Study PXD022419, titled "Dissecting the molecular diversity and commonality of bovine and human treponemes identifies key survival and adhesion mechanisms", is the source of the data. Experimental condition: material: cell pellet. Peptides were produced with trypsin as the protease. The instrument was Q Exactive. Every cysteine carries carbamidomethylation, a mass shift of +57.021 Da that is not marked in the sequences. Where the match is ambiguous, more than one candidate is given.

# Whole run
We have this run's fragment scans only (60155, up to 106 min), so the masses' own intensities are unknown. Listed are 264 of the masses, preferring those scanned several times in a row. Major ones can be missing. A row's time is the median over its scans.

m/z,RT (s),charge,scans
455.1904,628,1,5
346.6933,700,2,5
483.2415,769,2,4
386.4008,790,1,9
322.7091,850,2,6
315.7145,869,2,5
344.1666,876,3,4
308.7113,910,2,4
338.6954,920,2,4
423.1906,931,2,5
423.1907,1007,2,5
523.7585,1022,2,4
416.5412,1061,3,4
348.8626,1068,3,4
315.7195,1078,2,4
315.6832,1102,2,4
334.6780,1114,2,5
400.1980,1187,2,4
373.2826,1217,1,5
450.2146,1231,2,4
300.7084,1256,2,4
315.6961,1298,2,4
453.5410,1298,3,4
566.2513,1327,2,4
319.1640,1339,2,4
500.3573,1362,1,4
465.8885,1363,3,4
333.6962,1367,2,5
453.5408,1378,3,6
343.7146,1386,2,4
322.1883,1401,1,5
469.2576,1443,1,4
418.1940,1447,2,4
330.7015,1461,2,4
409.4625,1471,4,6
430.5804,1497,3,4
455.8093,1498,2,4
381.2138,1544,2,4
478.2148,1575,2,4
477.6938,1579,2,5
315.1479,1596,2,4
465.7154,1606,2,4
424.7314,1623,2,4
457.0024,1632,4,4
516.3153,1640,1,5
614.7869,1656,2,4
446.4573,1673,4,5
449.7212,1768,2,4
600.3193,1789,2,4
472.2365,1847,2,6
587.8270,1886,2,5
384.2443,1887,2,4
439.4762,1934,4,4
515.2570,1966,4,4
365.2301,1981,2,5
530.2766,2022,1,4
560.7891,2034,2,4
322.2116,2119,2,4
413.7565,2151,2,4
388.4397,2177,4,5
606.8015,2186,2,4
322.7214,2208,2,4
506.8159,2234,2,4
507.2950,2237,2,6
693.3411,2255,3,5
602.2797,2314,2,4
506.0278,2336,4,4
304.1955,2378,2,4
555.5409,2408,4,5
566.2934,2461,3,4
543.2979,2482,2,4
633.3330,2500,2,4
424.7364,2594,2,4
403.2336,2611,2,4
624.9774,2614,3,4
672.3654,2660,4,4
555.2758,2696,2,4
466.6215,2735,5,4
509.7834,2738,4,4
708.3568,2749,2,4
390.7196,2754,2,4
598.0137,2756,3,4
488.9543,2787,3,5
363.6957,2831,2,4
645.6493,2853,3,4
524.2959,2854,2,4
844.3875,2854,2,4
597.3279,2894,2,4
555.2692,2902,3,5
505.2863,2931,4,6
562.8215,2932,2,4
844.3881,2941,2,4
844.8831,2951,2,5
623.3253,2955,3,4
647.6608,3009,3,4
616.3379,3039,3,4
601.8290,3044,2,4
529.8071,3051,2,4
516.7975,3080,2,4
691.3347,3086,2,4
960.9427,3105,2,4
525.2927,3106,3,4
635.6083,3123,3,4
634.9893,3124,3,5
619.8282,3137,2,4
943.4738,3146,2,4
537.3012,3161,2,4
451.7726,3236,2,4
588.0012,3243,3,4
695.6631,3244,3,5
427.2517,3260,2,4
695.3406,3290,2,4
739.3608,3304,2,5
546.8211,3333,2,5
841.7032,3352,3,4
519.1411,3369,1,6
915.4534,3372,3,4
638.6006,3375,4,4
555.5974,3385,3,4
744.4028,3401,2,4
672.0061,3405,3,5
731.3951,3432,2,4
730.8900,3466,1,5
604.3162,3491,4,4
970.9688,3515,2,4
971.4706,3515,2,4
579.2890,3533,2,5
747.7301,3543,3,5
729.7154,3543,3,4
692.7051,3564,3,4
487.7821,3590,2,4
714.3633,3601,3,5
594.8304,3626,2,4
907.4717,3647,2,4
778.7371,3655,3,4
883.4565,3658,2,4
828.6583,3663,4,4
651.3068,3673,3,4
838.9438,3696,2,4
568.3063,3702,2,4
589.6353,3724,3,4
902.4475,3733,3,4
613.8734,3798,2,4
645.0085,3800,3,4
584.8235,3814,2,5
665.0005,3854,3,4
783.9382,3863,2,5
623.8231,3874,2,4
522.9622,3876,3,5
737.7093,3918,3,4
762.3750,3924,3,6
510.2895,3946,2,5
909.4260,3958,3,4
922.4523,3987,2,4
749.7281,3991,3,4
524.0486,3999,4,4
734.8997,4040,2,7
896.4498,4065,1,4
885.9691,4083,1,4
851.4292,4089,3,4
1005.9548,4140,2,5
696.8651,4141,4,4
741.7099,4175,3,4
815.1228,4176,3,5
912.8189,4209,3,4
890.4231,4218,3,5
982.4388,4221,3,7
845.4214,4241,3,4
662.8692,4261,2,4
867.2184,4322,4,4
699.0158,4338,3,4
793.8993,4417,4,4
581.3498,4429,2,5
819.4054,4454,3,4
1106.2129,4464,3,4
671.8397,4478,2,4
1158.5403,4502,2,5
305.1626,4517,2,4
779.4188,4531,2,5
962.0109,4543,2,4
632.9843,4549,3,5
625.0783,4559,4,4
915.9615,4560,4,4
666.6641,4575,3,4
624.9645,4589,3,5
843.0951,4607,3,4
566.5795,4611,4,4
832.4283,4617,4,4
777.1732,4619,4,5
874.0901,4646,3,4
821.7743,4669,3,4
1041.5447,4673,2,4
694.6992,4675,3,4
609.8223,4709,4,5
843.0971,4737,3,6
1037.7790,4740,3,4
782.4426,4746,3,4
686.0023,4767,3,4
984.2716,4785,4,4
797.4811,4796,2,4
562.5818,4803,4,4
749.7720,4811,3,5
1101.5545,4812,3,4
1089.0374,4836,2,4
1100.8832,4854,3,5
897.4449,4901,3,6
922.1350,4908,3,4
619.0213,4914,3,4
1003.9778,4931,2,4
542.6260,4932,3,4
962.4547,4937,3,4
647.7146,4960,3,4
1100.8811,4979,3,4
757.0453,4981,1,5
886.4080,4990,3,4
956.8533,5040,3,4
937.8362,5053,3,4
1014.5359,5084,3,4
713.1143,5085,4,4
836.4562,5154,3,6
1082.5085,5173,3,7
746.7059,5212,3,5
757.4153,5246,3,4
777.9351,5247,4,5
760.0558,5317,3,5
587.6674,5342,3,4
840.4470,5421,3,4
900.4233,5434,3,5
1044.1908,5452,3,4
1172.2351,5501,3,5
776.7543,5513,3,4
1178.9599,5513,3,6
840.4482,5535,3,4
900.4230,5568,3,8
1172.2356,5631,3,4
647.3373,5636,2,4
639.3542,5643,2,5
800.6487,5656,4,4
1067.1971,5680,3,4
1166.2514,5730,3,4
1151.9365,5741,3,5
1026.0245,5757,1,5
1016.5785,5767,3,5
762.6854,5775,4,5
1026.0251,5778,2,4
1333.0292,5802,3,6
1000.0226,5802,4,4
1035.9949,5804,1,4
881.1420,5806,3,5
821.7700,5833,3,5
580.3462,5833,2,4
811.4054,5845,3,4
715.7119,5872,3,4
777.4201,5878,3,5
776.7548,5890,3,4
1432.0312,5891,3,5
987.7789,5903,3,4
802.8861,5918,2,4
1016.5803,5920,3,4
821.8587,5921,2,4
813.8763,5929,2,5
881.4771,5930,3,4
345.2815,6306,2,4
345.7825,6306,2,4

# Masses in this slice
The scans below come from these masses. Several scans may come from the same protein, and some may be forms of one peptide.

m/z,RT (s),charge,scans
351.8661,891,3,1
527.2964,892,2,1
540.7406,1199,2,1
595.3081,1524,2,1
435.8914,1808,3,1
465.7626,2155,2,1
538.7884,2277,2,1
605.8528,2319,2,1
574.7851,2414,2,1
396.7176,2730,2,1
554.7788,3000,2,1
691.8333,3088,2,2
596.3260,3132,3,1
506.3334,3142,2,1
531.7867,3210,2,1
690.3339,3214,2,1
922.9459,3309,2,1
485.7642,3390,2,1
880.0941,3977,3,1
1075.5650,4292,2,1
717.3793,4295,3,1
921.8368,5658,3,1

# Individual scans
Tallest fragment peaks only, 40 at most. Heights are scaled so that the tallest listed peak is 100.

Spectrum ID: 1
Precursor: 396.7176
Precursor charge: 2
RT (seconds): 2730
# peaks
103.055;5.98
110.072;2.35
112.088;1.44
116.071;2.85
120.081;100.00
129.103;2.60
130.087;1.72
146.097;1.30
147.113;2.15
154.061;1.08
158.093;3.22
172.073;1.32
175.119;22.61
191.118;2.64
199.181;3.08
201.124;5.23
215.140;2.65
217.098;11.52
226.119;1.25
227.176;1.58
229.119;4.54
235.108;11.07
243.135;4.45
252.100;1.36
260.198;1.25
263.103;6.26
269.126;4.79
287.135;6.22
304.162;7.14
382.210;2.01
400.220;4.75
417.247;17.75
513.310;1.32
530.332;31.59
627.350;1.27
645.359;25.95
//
What it could be: no peptide assigned

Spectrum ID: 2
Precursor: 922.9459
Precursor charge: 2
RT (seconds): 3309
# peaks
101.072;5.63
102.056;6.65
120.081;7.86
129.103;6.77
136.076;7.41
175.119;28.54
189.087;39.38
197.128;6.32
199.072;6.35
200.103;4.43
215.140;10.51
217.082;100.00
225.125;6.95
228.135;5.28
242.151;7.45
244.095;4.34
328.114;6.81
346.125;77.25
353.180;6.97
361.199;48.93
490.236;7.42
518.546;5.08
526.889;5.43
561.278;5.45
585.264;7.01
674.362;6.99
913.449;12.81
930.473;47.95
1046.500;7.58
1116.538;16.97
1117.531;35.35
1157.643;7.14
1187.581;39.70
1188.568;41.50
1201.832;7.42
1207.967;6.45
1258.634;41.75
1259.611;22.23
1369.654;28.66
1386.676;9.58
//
What it could be:
- SEEIQAAADQQLAEWR	99%
Source protein: Capsule assembly Wzi family protein (FUT82_06635, A0A0B7GV32, Treponema phagedenis)
Assignments: 175.12 is y1 +R, 361.20 is y2 +W, 490.24 is y3 +E, 561.28 is y4 +A, 674.36 is y5 +L, 930.47 is y7 +QQ, 1116.54 is y9 +AD, 1187.58 is y10 +A, 1386.68 is y12 +QA, 217.08 is b2 +SE, 346.13 is b3 +E, 913.45 is y7-NH3, 1369.65 is y12-NH3, 199.07 is b2-H2O, 328.11 is b3-H2O, 189.09 is a2, 200.10 is int. QA, 242.15 is int. IQ, 244.10 is int. DQ, 101.07 is Q immonium, 102.06 is E immonium

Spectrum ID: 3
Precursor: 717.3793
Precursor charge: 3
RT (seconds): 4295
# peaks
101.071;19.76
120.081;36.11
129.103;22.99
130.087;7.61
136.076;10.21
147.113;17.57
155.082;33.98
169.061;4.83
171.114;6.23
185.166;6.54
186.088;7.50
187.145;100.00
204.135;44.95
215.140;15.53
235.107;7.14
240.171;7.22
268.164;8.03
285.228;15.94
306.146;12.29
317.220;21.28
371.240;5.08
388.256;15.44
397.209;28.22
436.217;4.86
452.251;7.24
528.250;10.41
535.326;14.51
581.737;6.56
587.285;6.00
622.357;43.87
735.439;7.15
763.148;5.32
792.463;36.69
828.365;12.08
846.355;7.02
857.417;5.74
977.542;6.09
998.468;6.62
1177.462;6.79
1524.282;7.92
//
What it could be:
- TIPGIEMSSGSLGQGISFALGK	90%
Source protein: Transketolase (FUT82_14175, A0A0B7GWV7, Treponema phagedenis)
Assignments: 147.11 is y1 +K, 204.14 is y2 +G, 317.22 is y3 +L, 388.26 is y4 +A, 535.33 is y5 +F, 268.16 is y5++, 622.36 is y6 +S, 735.44 is y7 +I, 792.46 is y8 +G, 977.54 is y10 +GQ, 215.14 is b2 +TI, 129.10 is y1-H2O, 130.09 is y1-NH3, 452.25 is y9-NH3++, 187.15 is a2, 155.08 is int. PG, 171.11 is int. GI, 186.09 is int. GQ, 235.11 is int. SF, 306.15 is int. SFA, 397.21 is int. PGIE, 528.25 is int. PGIEM, 101.07 is Q immonium, 120.08 is F immonium

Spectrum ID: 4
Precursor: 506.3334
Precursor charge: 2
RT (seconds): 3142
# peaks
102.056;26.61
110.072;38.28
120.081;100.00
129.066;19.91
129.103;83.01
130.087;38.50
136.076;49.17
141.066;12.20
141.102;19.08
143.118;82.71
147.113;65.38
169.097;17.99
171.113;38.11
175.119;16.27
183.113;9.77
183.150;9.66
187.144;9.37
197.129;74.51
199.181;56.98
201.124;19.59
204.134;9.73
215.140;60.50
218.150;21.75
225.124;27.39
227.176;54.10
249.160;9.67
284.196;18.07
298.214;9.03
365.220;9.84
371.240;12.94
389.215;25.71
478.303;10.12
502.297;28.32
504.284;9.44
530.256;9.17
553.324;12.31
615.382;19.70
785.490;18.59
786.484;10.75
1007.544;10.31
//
What it could be:
- ILAVILGGAGK	99%
Source protein: D-alanyl-D-alanine carboxypeptidase (FUT82_10900, A0A0B7GT13, Treponema phagedenis)
Assignments: 147.11 is y1 +K, 204.13 is y2 +G, 389.22 is y5 +GGA, 502.30 is y6 +L, 615.38 is y7 +I, 785.49 is y9 +AV, 227.18 is b2 +IL, 298.21 is b3 +A, 129.10 is y1-H2O, 130.09 is y1-NH3, 199.18 is a2, 284.20 is int. LAV

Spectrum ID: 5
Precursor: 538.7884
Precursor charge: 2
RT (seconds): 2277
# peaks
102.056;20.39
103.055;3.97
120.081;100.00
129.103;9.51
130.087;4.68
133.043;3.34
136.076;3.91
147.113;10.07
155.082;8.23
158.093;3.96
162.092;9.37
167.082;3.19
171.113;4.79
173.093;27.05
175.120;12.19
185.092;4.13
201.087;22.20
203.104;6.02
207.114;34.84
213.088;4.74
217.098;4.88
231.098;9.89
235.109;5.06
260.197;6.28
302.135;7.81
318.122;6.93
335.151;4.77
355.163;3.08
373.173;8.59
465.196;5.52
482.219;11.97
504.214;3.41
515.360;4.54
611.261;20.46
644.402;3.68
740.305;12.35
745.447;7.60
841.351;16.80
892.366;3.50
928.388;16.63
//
What it could be:
- AEMTEAAIIK	99%
Source protein: Tetratricopeptide repeat protein (FUT82_13150, A0A0B7GWN4, Treponema phagedenis)
Assignments: 147.11 is y1 +K, 260.20 is y2 +I, 515.36 is y5 +AAI, 644.40 is y6 +E, 745.45 is y7 +T, 201.09 is b2 +AE, 129.10 is y1-H2O, 130.09 is y1-NH3, 173.09 is a2, 102.06 is E immonium
Probable second peptide in the scan: FSTEEFCR (2+, m/z 538.23): 175.12 is y1, 235.11 is b2, 335.15 is y2, 465.20 is b4, 482.22 is y3, 611.26 is y4, 740.31 is y5, 841.35 is y6, 928.39 is y7

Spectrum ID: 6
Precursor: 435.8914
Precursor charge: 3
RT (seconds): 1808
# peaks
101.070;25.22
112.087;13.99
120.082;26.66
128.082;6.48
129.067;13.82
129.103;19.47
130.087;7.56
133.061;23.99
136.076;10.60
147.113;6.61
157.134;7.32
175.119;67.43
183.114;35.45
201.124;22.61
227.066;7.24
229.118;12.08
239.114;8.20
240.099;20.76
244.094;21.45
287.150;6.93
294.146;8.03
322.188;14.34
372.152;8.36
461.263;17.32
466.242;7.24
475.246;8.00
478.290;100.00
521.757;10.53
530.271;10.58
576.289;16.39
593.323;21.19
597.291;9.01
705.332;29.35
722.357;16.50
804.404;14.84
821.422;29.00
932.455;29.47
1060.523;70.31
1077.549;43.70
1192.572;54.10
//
What it could be:
- QQLQNYIDGAR	30%
- GTKAALTGANGCGK	5%
The evidence is split between these peptides.
Source protein: Tyrosine recombinase XerD (FUT82_06525, A0AAE6M8J0, Treponema phagedenis), if the peptide is right
Assignments, assuming the first: 175.12 is y1 +R, 1060.52 is b9, 239.11 is b2-H2O, 240.10 is b2-NH3, 101.07 is a1, 244.09 is int. DGA, 112.09 is R-NH3 immonium, 136.08 is Y immonium

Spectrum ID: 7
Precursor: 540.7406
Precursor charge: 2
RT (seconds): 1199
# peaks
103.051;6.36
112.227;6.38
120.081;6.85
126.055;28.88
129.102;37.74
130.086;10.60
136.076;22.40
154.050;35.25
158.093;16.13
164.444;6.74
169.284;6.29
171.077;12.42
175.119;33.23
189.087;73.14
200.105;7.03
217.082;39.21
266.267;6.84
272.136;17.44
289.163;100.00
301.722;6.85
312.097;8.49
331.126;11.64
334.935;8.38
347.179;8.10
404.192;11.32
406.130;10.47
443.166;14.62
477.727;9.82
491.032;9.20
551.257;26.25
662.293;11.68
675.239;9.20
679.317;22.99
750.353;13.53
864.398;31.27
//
What it could be:
- SENAQFDNR	99%
Source protein: site-specific DNA-methyltransferase (adenine-specific) (FUT82_10105, A0AAE6IUC4, Treponema phagedenis)
Assignments: 175.12 is y1 +R, 289.16 is y2 +N, 404.19 is y3 +D, 551.26 is y4 +F, 679.32 is y5 +Q, 750.35 is y6 +A, 864.40 is y7 +N, 217.08 is b2 +SE, 331.13 is b3 +N, 158.09 is y1-NH3, 272.14 is y2-NH3, 662.29 is y5-NH3, 189.09 is a2, 200.11 is int. AQ, 120.08 is F immonium

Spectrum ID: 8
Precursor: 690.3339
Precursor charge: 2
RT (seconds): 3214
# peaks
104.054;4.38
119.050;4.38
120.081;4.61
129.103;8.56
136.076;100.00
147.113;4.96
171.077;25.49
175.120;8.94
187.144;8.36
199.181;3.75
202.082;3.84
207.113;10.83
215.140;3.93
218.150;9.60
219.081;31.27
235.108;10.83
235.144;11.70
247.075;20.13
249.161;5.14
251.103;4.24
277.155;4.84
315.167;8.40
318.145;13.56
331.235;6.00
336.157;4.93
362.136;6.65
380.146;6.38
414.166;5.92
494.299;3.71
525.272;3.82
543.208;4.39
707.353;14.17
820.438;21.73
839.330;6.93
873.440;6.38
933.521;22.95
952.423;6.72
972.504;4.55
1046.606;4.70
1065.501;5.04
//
What it could be:
- NSLLICCSAWR	90%
Source protein: site-specific DNA-methyltransferase (adenine-specific) (FUT82_10105, A0AAE6IUC4, Treponema phagedenis)
Assignments: 175.12 is y1 +R, 839.33 is y6, 952.42 is y7 +I, 1065.50 is y8 +L, 202.08 is b2 +NS, 315.17 is b3 +L
Probable second peptide in the scan: DMYVESYYIAK (2+, m/z 691.32): 147.11 is y1, 218.15 is y2, 247.08 is b2, 331.24 is y3, 494.30 is y4, 873.44 is y7, 972.50 is y8

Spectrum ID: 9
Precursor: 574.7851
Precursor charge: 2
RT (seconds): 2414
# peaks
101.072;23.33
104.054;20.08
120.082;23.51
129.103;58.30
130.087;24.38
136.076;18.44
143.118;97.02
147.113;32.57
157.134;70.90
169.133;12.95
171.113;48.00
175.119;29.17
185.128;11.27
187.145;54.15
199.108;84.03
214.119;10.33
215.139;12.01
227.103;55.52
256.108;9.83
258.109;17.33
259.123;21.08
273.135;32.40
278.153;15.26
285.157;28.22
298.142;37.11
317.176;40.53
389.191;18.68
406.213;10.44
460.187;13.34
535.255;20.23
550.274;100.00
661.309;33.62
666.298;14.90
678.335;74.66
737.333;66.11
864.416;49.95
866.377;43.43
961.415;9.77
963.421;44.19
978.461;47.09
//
What it could be:
- AVNWQGGGGFR	99%
Source protein: site-specific DNA-methyltransferase (adenine-specific) (FUT82_10105, A0AAE6IUC4, Treponema phagedenis)
Assignments: 175.12 is y1 +R, 550.27 is y6, 678.34 is y7 +Q, 864.42 is y8 +W, 978.46 is y9 +N, 171.11 is b2 +AV, 285.16 is b3 +N, 661.31 is y7-NH3, 143.12 is a2, 101.07 is Q immonium, 120.08 is F immonium
Probable second peptide in the scan: ALPEAMEQMK (2+, m/z 574.28): 147.11 is y1, 185.13 is b2, 278.15 is y2, 406.21 is y3, 535.26 is y4, 666.30 is y5, 737.33 is y6, 866.38 is y7

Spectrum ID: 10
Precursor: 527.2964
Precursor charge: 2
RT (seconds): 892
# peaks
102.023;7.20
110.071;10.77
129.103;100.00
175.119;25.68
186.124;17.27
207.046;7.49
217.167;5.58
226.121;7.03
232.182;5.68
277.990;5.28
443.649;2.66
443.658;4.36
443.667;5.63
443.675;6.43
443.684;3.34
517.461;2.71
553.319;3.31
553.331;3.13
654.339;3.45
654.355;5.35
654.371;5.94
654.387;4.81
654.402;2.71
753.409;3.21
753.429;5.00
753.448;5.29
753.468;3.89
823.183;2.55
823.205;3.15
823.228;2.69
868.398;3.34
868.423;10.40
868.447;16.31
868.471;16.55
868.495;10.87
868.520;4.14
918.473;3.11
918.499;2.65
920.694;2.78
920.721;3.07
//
What it could be:
- GKDVTQHIR	99%
Source protein: Capsule assembly Wzi family protein (FUT82_06635, A0A0B7GV32, Treponema phagedenis)
Assignments: 175.12 is y1 +R, 553.32 is y4 +QHI, 654.37 is y5 +T, 753.43 is y6 +V, 868.47 is y7 +D, 186.12 is b2 +GK, 110.07 is H immonium

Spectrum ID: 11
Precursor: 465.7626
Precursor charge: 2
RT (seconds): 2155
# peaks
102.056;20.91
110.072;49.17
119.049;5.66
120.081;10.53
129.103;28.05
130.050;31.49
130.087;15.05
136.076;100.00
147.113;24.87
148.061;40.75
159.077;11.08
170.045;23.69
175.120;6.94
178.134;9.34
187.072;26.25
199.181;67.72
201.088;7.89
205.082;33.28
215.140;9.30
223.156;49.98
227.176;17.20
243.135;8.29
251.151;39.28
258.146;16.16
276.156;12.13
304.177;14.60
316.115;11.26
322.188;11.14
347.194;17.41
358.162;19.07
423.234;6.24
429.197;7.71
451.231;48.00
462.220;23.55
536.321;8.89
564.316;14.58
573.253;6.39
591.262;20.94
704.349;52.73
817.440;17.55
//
What it could be:
- ILLEDAEK	99%
Source protein: site-specific DNA-methyltransferase (adenine-specific) (FUT82_10105, A0AAE6IUC4, Treponema phagedenis)
Assignments: 147.11 is y1 +K, 276.16 is y2 +E, 347.19 is y3 +A, 462.22 is y4 +D, 591.26 is y5 +E, 704.35 is y6 +L, 817.44 is y7 +L, 227.18 is b2 +IL, 129.10 is y1-H2O, 130.09 is y1-NH3, 258.15 is y2-H2O, 573.25 is y5-H2O, 199.18 is a2, 316.12 is int. EDA, 358.16 is int. LED, 429.20 is int. LEDA, 102.06 is E immonium

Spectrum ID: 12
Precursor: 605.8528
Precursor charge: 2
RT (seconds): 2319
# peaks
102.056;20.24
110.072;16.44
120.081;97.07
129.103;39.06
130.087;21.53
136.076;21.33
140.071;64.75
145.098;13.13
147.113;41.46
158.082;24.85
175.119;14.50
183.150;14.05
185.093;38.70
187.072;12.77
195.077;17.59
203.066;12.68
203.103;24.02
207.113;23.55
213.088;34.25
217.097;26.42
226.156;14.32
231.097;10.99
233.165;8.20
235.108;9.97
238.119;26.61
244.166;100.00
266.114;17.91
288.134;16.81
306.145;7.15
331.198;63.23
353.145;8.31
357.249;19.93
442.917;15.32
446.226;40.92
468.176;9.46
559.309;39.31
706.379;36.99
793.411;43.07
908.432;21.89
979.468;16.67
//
What it could be:
- FSALLQGHPIK	85%
Source protein: Transketolase (FUT82_14175, A0A0B7GWV7, Treponema phagedenis)
Assignments: 147.11 is y1 +K, 357.25 is y3 +PI, 235.11 is b2 +FS, 306.15 is b3 +A, 129.10 is y1-H2O, 130.09 is y1-NH3, 217.10 is b2-H2O, 288.13 is b3-H2O, 207.11 is a2, 110.07 is H immonium, 120.08 is F immonium
Probable second peptide in the scan: ETADSFIDSPK (2+, m/z 605.29): 231.10 is b2, 244.17 is y2, 331.20 is y3, 446.23 is y4, 559.31 is y5, 706.38 is y6, 793.41 is y7, 908.43 is y8, 979.47 is y9

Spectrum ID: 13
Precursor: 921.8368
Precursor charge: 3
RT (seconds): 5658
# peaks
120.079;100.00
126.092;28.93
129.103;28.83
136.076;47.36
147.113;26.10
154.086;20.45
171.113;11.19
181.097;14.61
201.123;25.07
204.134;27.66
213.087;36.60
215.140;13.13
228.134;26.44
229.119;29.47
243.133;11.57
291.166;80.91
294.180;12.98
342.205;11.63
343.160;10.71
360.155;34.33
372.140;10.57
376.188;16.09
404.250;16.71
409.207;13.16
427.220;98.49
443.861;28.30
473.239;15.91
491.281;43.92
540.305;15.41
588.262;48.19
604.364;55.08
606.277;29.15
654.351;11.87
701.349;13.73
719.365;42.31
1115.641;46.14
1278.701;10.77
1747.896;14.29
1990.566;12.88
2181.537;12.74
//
What it could be:
- ETFIDIIPTLDINYGLNNILSISGK	90%
Source protein: Capsule assembly Wzi family protein (FUT82_06635, A0A0B7GV32, Treponema phagedenis)
Assignments: 147.11 is y1 +K, 204.13 is y2 +G, 291.17 is y3 +S, 404.25 is y4 +I, 491.28 is y5 +S, 604.36 is y6 +L, 1115.64 is y11, 1278.70 is y12 +Y, 606.28 is b5, 719.37 is b6 +I, 129.10 is y1-H2O, 213.09 is b2-H2O, 360.16 is b3-H2O, 473.24 is b4-H2O, 588.26 is b5-H2O, 701.35 is b6-H2O, 171.11 is int. GL, 201.12 is int. LS, 215.14 is int. TL, 228.13 is int. IN, 229.12 is int. ID, 343.16 is int. DIN, 376.19 is int. FID, 427.22 is int. PTLD, 540.31 is int. PTLDI, 120.08 is F immonium, 136.08 is Y immonium

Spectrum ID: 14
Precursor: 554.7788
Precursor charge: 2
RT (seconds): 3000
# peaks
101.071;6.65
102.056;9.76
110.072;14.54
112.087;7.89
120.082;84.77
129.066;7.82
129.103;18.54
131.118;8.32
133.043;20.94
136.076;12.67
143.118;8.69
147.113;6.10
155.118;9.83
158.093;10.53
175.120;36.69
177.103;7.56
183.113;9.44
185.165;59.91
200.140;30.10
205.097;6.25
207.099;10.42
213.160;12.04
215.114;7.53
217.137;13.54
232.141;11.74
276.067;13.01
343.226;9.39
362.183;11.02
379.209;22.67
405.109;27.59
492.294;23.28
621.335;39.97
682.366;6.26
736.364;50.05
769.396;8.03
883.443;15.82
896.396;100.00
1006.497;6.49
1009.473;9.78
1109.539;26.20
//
What it could be:
- VLCDEIFGR	99%
Source protein: site-specific DNA-methyltransferase (adenine-specific) (FUT82_10105, A0AAE6IUC4, Treponema phagedenis)
Assignments: 175.12 is y1 +R, 232.14 is y2 +G, 379.21 is y3 +F, 492.29 is y4 +I, 621.34 is y5 +E, 736.36 is y6 +D, 896.40 is y7 +C, 1009.47 is y8 +L, 213.16 is b2 +VL, 158.09 is y1-NH3, 215.11 is y2-NH3, 362.18 is y3-NH3, 185.17 is a2, 177.10 is int. FG-CO, 205.10 is int. FG, 276.07 is int. CD, 405.11 is int. CDE, 102.06 is E immonium, 112.09 is R-NH3 immonium, 120.08 is F immonium, 133.04 is C(cam) immonium

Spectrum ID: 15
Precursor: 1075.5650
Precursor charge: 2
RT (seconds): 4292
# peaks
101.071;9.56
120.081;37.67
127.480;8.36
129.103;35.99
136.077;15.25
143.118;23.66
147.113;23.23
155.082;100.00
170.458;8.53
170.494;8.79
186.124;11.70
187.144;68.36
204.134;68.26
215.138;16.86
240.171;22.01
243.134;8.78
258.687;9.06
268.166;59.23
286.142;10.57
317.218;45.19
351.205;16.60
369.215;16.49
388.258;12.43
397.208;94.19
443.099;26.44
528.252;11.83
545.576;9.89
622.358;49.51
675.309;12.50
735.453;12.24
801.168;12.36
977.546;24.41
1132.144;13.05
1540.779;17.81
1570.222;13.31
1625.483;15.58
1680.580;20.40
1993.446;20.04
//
The same neutral mass as scan 3, in a different charge state and at about the same time. Recurring here: scan 3's b2, y1, y2, y3, y4, y6, y7 and y10.
What it could be:
- TIPGIEMSSGSLGQGISFALGK	90%
Source protein: Transketolase (FUT82_14175, A0A0B7GWV7, Treponema phagedenis)
Assignments: 147.11 is y1 +K, 204.13 is y2 +G, 317.22 is y3 +L, 388.26 is y4 +A, 622.36 is y6 +SF, 735.45 is y7 +I, 977.55 is y10 +GQG, 215.14 is b2 +TI, 369.22 is b4 +PG, 129.10 is y1-H2O, 186.12 is y2-H2O, 351.21 is b4-H2O, 187.14 is a2, 268.17 is int. IPG, 397.21 is int. PGIE, 528.25 is int. PGIEM, 101.07 is Q immonium, 120.08 is F immonium

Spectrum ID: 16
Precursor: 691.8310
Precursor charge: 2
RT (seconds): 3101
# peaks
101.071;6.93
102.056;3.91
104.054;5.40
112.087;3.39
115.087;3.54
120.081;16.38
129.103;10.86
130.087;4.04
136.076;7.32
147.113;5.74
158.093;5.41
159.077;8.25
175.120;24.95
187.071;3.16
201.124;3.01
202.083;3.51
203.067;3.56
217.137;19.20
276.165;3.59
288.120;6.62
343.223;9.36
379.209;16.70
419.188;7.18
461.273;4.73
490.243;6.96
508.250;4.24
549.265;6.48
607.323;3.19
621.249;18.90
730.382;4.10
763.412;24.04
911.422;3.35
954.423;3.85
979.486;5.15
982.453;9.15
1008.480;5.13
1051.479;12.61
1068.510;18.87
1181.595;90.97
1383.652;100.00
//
What it could be:
- TGEISFLDDETR	90%
Source protein: site-specific DNA-methyltransferase (adenine-specific) (FUT82_10105, A0AAE6IUC4, Treponema phagedenis)
Assignments: 175.12 is y1 +R, 276.17 is y2 +T, 982.45 is y8, 159.08 is b2 +TG, 288.12 is b3 +E, 158.09 is y1-NH3, 730.38 is b7-H2O, 102.06 is E immonium, 112.09 is R-NH3 immonium, 120.08 is F immonium

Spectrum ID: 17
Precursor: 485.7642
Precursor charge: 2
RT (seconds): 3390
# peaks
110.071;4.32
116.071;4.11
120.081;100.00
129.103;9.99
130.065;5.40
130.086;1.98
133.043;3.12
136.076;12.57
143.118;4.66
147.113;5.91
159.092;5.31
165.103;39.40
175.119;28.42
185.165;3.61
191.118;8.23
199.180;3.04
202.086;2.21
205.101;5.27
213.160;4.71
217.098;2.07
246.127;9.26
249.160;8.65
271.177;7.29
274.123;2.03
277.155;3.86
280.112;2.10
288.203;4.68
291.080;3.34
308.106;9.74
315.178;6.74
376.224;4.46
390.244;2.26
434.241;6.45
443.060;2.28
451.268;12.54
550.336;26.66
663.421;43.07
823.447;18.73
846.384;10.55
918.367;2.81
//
What it could be:
- FCLVYLR	99%
Source protein: D-alanyl-D-alanine carboxypeptidase (FUT82_10900, A0A0B7GT13, Treponema phagedenis)
Assignments: 175.12 is y1 +R, 288.20 is y2 +L, 451.27 is y3 +Y, 550.34 is y4 +V, 663.42 is y5 +L, 823.45 is y6 +C, 308.11 is b2 +FC, 271.18 is y2-NH3, 434.24 is y3-NH3, 280.11 is a2, 185.17 is int. LV-CO, 213.16 is int. LV, 246.13 is int. CL-CO, 249.16 is int. YL-CO, 274.12 is int. CL, 277.16 is int. YL, 376.22 is int. LVY, 120.08 is F immonium, 133.04 is C(cam) immonium, 136.08 is Y immonium

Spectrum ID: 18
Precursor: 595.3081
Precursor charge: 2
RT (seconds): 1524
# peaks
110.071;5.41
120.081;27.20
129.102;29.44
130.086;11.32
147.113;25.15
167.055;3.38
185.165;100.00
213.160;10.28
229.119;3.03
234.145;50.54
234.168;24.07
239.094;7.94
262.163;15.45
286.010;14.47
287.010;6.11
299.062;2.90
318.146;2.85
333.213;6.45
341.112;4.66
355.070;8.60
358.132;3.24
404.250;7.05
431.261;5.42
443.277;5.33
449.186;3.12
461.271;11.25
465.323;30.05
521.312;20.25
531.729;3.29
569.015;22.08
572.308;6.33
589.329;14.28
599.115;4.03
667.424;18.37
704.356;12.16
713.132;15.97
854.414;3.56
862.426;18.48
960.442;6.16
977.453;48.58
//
What it could be:
- VIDGTDQGGISK	99%
Source protein: site-specific DNA-methyltransferase (adenine-specific) (FUT82_10105, A0AAE6IUC4, Treponema phagedenis)
Assignments: 147.11 is y1 +K, 234.15 is y2 +S, 404.25 is y4 +GI, 461.27 is y5 +G, 589.33 is y6 +Q, 704.36 is y7 +D, 862.43 is y9 +GT, 977.45 is y10 +D, 213.16 is b2 +VI, 129.10 is y1-H2O, 130.09 is y1-NH3, 572.31 is y6-NH3, 185.17 is a2, 229.12 is int. ID

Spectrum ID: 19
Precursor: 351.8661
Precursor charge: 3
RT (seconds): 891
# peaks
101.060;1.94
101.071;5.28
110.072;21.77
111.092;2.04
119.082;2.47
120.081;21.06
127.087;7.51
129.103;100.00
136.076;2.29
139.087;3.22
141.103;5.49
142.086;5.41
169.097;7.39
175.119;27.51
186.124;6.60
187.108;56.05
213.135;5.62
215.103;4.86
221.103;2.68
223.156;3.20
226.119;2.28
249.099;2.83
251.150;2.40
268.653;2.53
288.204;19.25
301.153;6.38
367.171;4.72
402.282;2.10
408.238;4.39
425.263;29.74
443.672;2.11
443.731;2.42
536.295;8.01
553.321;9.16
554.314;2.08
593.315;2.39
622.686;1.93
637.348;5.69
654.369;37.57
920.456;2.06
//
Same neutral mass as scan 10, at another charge and at about the same time. The peaks in common include scan 10's b2, y1, y4 and y5.
What it could be:
- GKDVTQHIR	98%
Source protein: Capsule assembly Wzi family protein (FUT82_06635, A0A0B7GV32, Treponema phagedenis)
Assignments: 175.12 is y1 +R, 288.20 is y2 +I, 425.26 is y3 +H, 213.14 is y3++, 553.32 is y4 +Q, 654.37 is y5 +T, 186.12 is b2 +GK, 301.15 is b3 +D, 408.24 is y3-NH3, 536.30 is y4-NH3, 268.65 is y4-NH3++, 637.35 is y5-NH3, 169.10 is b2-NH3, 187.11 is int. DV-CO, 215.10 is int. DV, 223.16 is int. HI-CO, 251.15 is int. HI, 367.17 is int. TQH, 101.07 is Q immonium, 110.07 is H immonium

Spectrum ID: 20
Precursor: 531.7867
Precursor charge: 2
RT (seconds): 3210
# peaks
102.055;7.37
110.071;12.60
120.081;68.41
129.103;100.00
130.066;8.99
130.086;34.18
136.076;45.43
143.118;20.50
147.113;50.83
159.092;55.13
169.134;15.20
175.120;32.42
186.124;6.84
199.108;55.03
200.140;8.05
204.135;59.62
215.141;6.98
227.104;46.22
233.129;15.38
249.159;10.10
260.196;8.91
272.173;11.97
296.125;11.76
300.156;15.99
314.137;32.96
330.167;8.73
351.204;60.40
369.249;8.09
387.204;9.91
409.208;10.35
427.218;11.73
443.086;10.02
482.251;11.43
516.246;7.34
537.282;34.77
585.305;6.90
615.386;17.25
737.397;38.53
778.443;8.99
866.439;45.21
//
What it could be:
- VPESIWFGK	99%
Source protein: site-specific DNA-methyltransferase (adenine-specific) (FUT82_10105, A0AAE6IUC4, Treponema phagedenis)
Assignments: 147.11 is y1 +K, 204.14 is y2 +G, 351.20 is y3 +F, 537.28 is y4 +W, 737.40 is y6 +SI, 866.44 is y7 +E, 482.25 is y8++ +P, 129.10 is y1-H2O, 130.09 is y1-NH3, 186.12 is y2-H2O, 169.13 is a2, 199.11 is int. PE-CO, 227.10 is int. PE, 296.13 is int. PES-H2O, 314.14 is int. PES, 330.17 is int. ESI, 387.20 is int. SIW, 427.22 is int. PESI, 516.25 is int. ESIW, 102.06 is E immonium, 120.08 is F immonium, 159.09 is W immonium

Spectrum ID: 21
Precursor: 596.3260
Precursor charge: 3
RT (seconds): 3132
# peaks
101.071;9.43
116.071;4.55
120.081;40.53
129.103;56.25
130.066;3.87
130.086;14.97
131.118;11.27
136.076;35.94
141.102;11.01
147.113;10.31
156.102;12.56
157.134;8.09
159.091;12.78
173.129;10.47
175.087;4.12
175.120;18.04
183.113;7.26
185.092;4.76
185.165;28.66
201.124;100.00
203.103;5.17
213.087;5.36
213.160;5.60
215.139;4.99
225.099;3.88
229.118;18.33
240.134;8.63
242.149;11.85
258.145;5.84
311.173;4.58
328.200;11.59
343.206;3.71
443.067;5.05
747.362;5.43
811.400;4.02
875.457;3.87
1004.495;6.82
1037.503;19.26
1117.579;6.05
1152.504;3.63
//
What it could be:
- DILQTVIEKGDATQQK	90%
Source protein: Capsule assembly Wzi family protein (FUT82_06635, A0A0B7GV32, Treponema phagedenis)
Assignments: 147.11 is y1 +K, 747.36 is y7, 875.46 is y8 +K, 1004.50 is y9 +E, 1117.58 is y10 +I, 229.12 is b2 +DI, 129.10 is y1-H2O, 130.09 is y1-NH3, 258.15 is y2-NH3, 201.12 is a2, 101.07 is Q immonium

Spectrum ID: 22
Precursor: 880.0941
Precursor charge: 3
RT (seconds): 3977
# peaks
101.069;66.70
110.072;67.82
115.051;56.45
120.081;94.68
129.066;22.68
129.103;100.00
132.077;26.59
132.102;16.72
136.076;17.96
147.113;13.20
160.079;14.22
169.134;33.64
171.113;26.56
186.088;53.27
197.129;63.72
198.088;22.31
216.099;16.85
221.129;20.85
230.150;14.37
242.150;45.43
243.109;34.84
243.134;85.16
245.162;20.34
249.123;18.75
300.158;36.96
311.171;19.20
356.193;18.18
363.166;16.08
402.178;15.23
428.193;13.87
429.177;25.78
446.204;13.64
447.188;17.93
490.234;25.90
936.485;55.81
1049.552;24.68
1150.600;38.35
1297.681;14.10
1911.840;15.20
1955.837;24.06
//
What it could be:
- MTKEEFDLACSELHYTPVLGGQL	60%
Source protein: Transketolase (FUT82_14175, A0A0B7GWV7, Treponema phagedenis), if the peptide is right
Assignments: 132.10 is y1 +L, 490.23 is b4, 1955.84 is b16, 242.15 is y2-H2O, 243.13 is y2-NH3, 300.16 is y3-NH3, 356.19 is y4-H2O, 243.11 is int. GGQ, 402.18 is int. HYT, 110.07 is H immonium, 120.08 is F immonium, 136.08 is Y immonium

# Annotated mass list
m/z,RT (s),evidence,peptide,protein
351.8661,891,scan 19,GKDVTQHIR,Capsule assembly Wzi family protein (A0A0B7GV32)
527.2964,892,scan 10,GKDVTQHIR,Capsule assembly Wzi family protein (A0A0B7GV32)
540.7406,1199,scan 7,SENAQFDNR,site-specific DNA-methyltransferase (adenine-specific) (A0AAE6IUC4)
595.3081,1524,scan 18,VIDGTDQGGISK,site-specific DNA-methyltransferase (adenine-specific) (A0AAE6IUC4)
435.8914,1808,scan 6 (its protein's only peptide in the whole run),QQLQNYIDGAR (only a guess),"Tyrosine recombinase XerD (A0AAE6M8J0), if the peptide is right (rests on one peptide)"
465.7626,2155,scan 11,ILLEDAEK,site-specific DNA-methyltransferase (adenine-specific) (A0AAE6IUC4)
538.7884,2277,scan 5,AEMTEAAIIK,Tetratricopeptide repeat protein (A0A0B7GWN4)
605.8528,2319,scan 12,FSALLQGHPIK,Transketolase (A0A0B7GWV7)
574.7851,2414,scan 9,AVNWQGGGGFR,site-specific DNA-methyltransferase (adenine-specific) (A0AAE6IUC4)
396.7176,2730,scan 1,not assigned,-
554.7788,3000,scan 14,VLCDEIFGR,site-specific DNA-methyltransferase (adenine-specific) (A0AAE6IUC4)
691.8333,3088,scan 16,TGEISFLDDETR,site-specific DNA-methyltransferase (adenine-specific) (A0AAE6IUC4)
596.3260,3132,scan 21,DILQTVIEKGDATQQK,Capsule assembly Wzi family protein (A0A0B7GV32)
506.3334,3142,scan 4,ILAVILGGAGK,D-alanyl-D-alanine carboxypeptidase (A0A0B7GT13)
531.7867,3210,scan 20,VPESIWFGK,site-specific DNA-methyltransferase (adenine-specific) (A0AAE6IUC4)
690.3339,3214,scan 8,NSLLICCSAWR,site-specific DNA-methyltransferase (adenine-specific) (A0AAE6IUC4)
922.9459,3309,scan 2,SEEIQAAADQQLAEWR,Capsule assembly Wzi family protein (A0A0B7GV32)
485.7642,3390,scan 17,FCLVYLR,D-alanyl-D-alanine carboxypeptidase (A0A0B7GT13)
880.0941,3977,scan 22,MTKEEFDLACSELHYTPVLGGQL (uncertain),"Transketolase (A0A0B7GWV7), if the peptide is right"
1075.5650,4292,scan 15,TIPGIEMSSGSLGQGISFALGK,Transketolase (A0A0B7GWV7)
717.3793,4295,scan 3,TIPGIEMSSGSLGQGISFALGK,Transketolase (A0A0B7GWV7)
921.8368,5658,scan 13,ETFIDIIPTLDINYGLNNILSISGK,Capsule assembly Wzi family protein (A0A0B7GV32)

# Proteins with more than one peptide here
- Scans 2, 10, 13, 19 and 21: 4 peptides of Capsule assembly Wzi family protein (FUT82_06635, A0A0B7GV32, Treponema phagedenis). These scans cover residues 58-73, 107-131, 531-546 and 551-559 of its 566 residues.
- Scans 3, 12 and 15: 2 peptides of Transketolase (FUT82_14175, A0A0B7GWV7, Treponema phagedenis). These scans cover residues 94-126 of its 276 residues. Scan 22 may belong here too.
- Scans 4 and 17: 2 peptides of D-alanyl-D-alanine carboxypeptidase (FUT82_10900, A0A0B7GT13, Treponema phagedenis). These scans cover residues 240-246 and 316-326 of its 478 residues.
- Scans 7, 8, 9, 11, 14, 16, 18 and 20: 8 peptides of site-specific DNA-methyltransferase (adenine-specific) (FUT82_10105, A0AAE6IUC4, Treponema phagedenis). These scans cover residues 23-30, 38-46, 129-137, 247-258, 272-280, 365-387 and 468-478 of its 548 residues.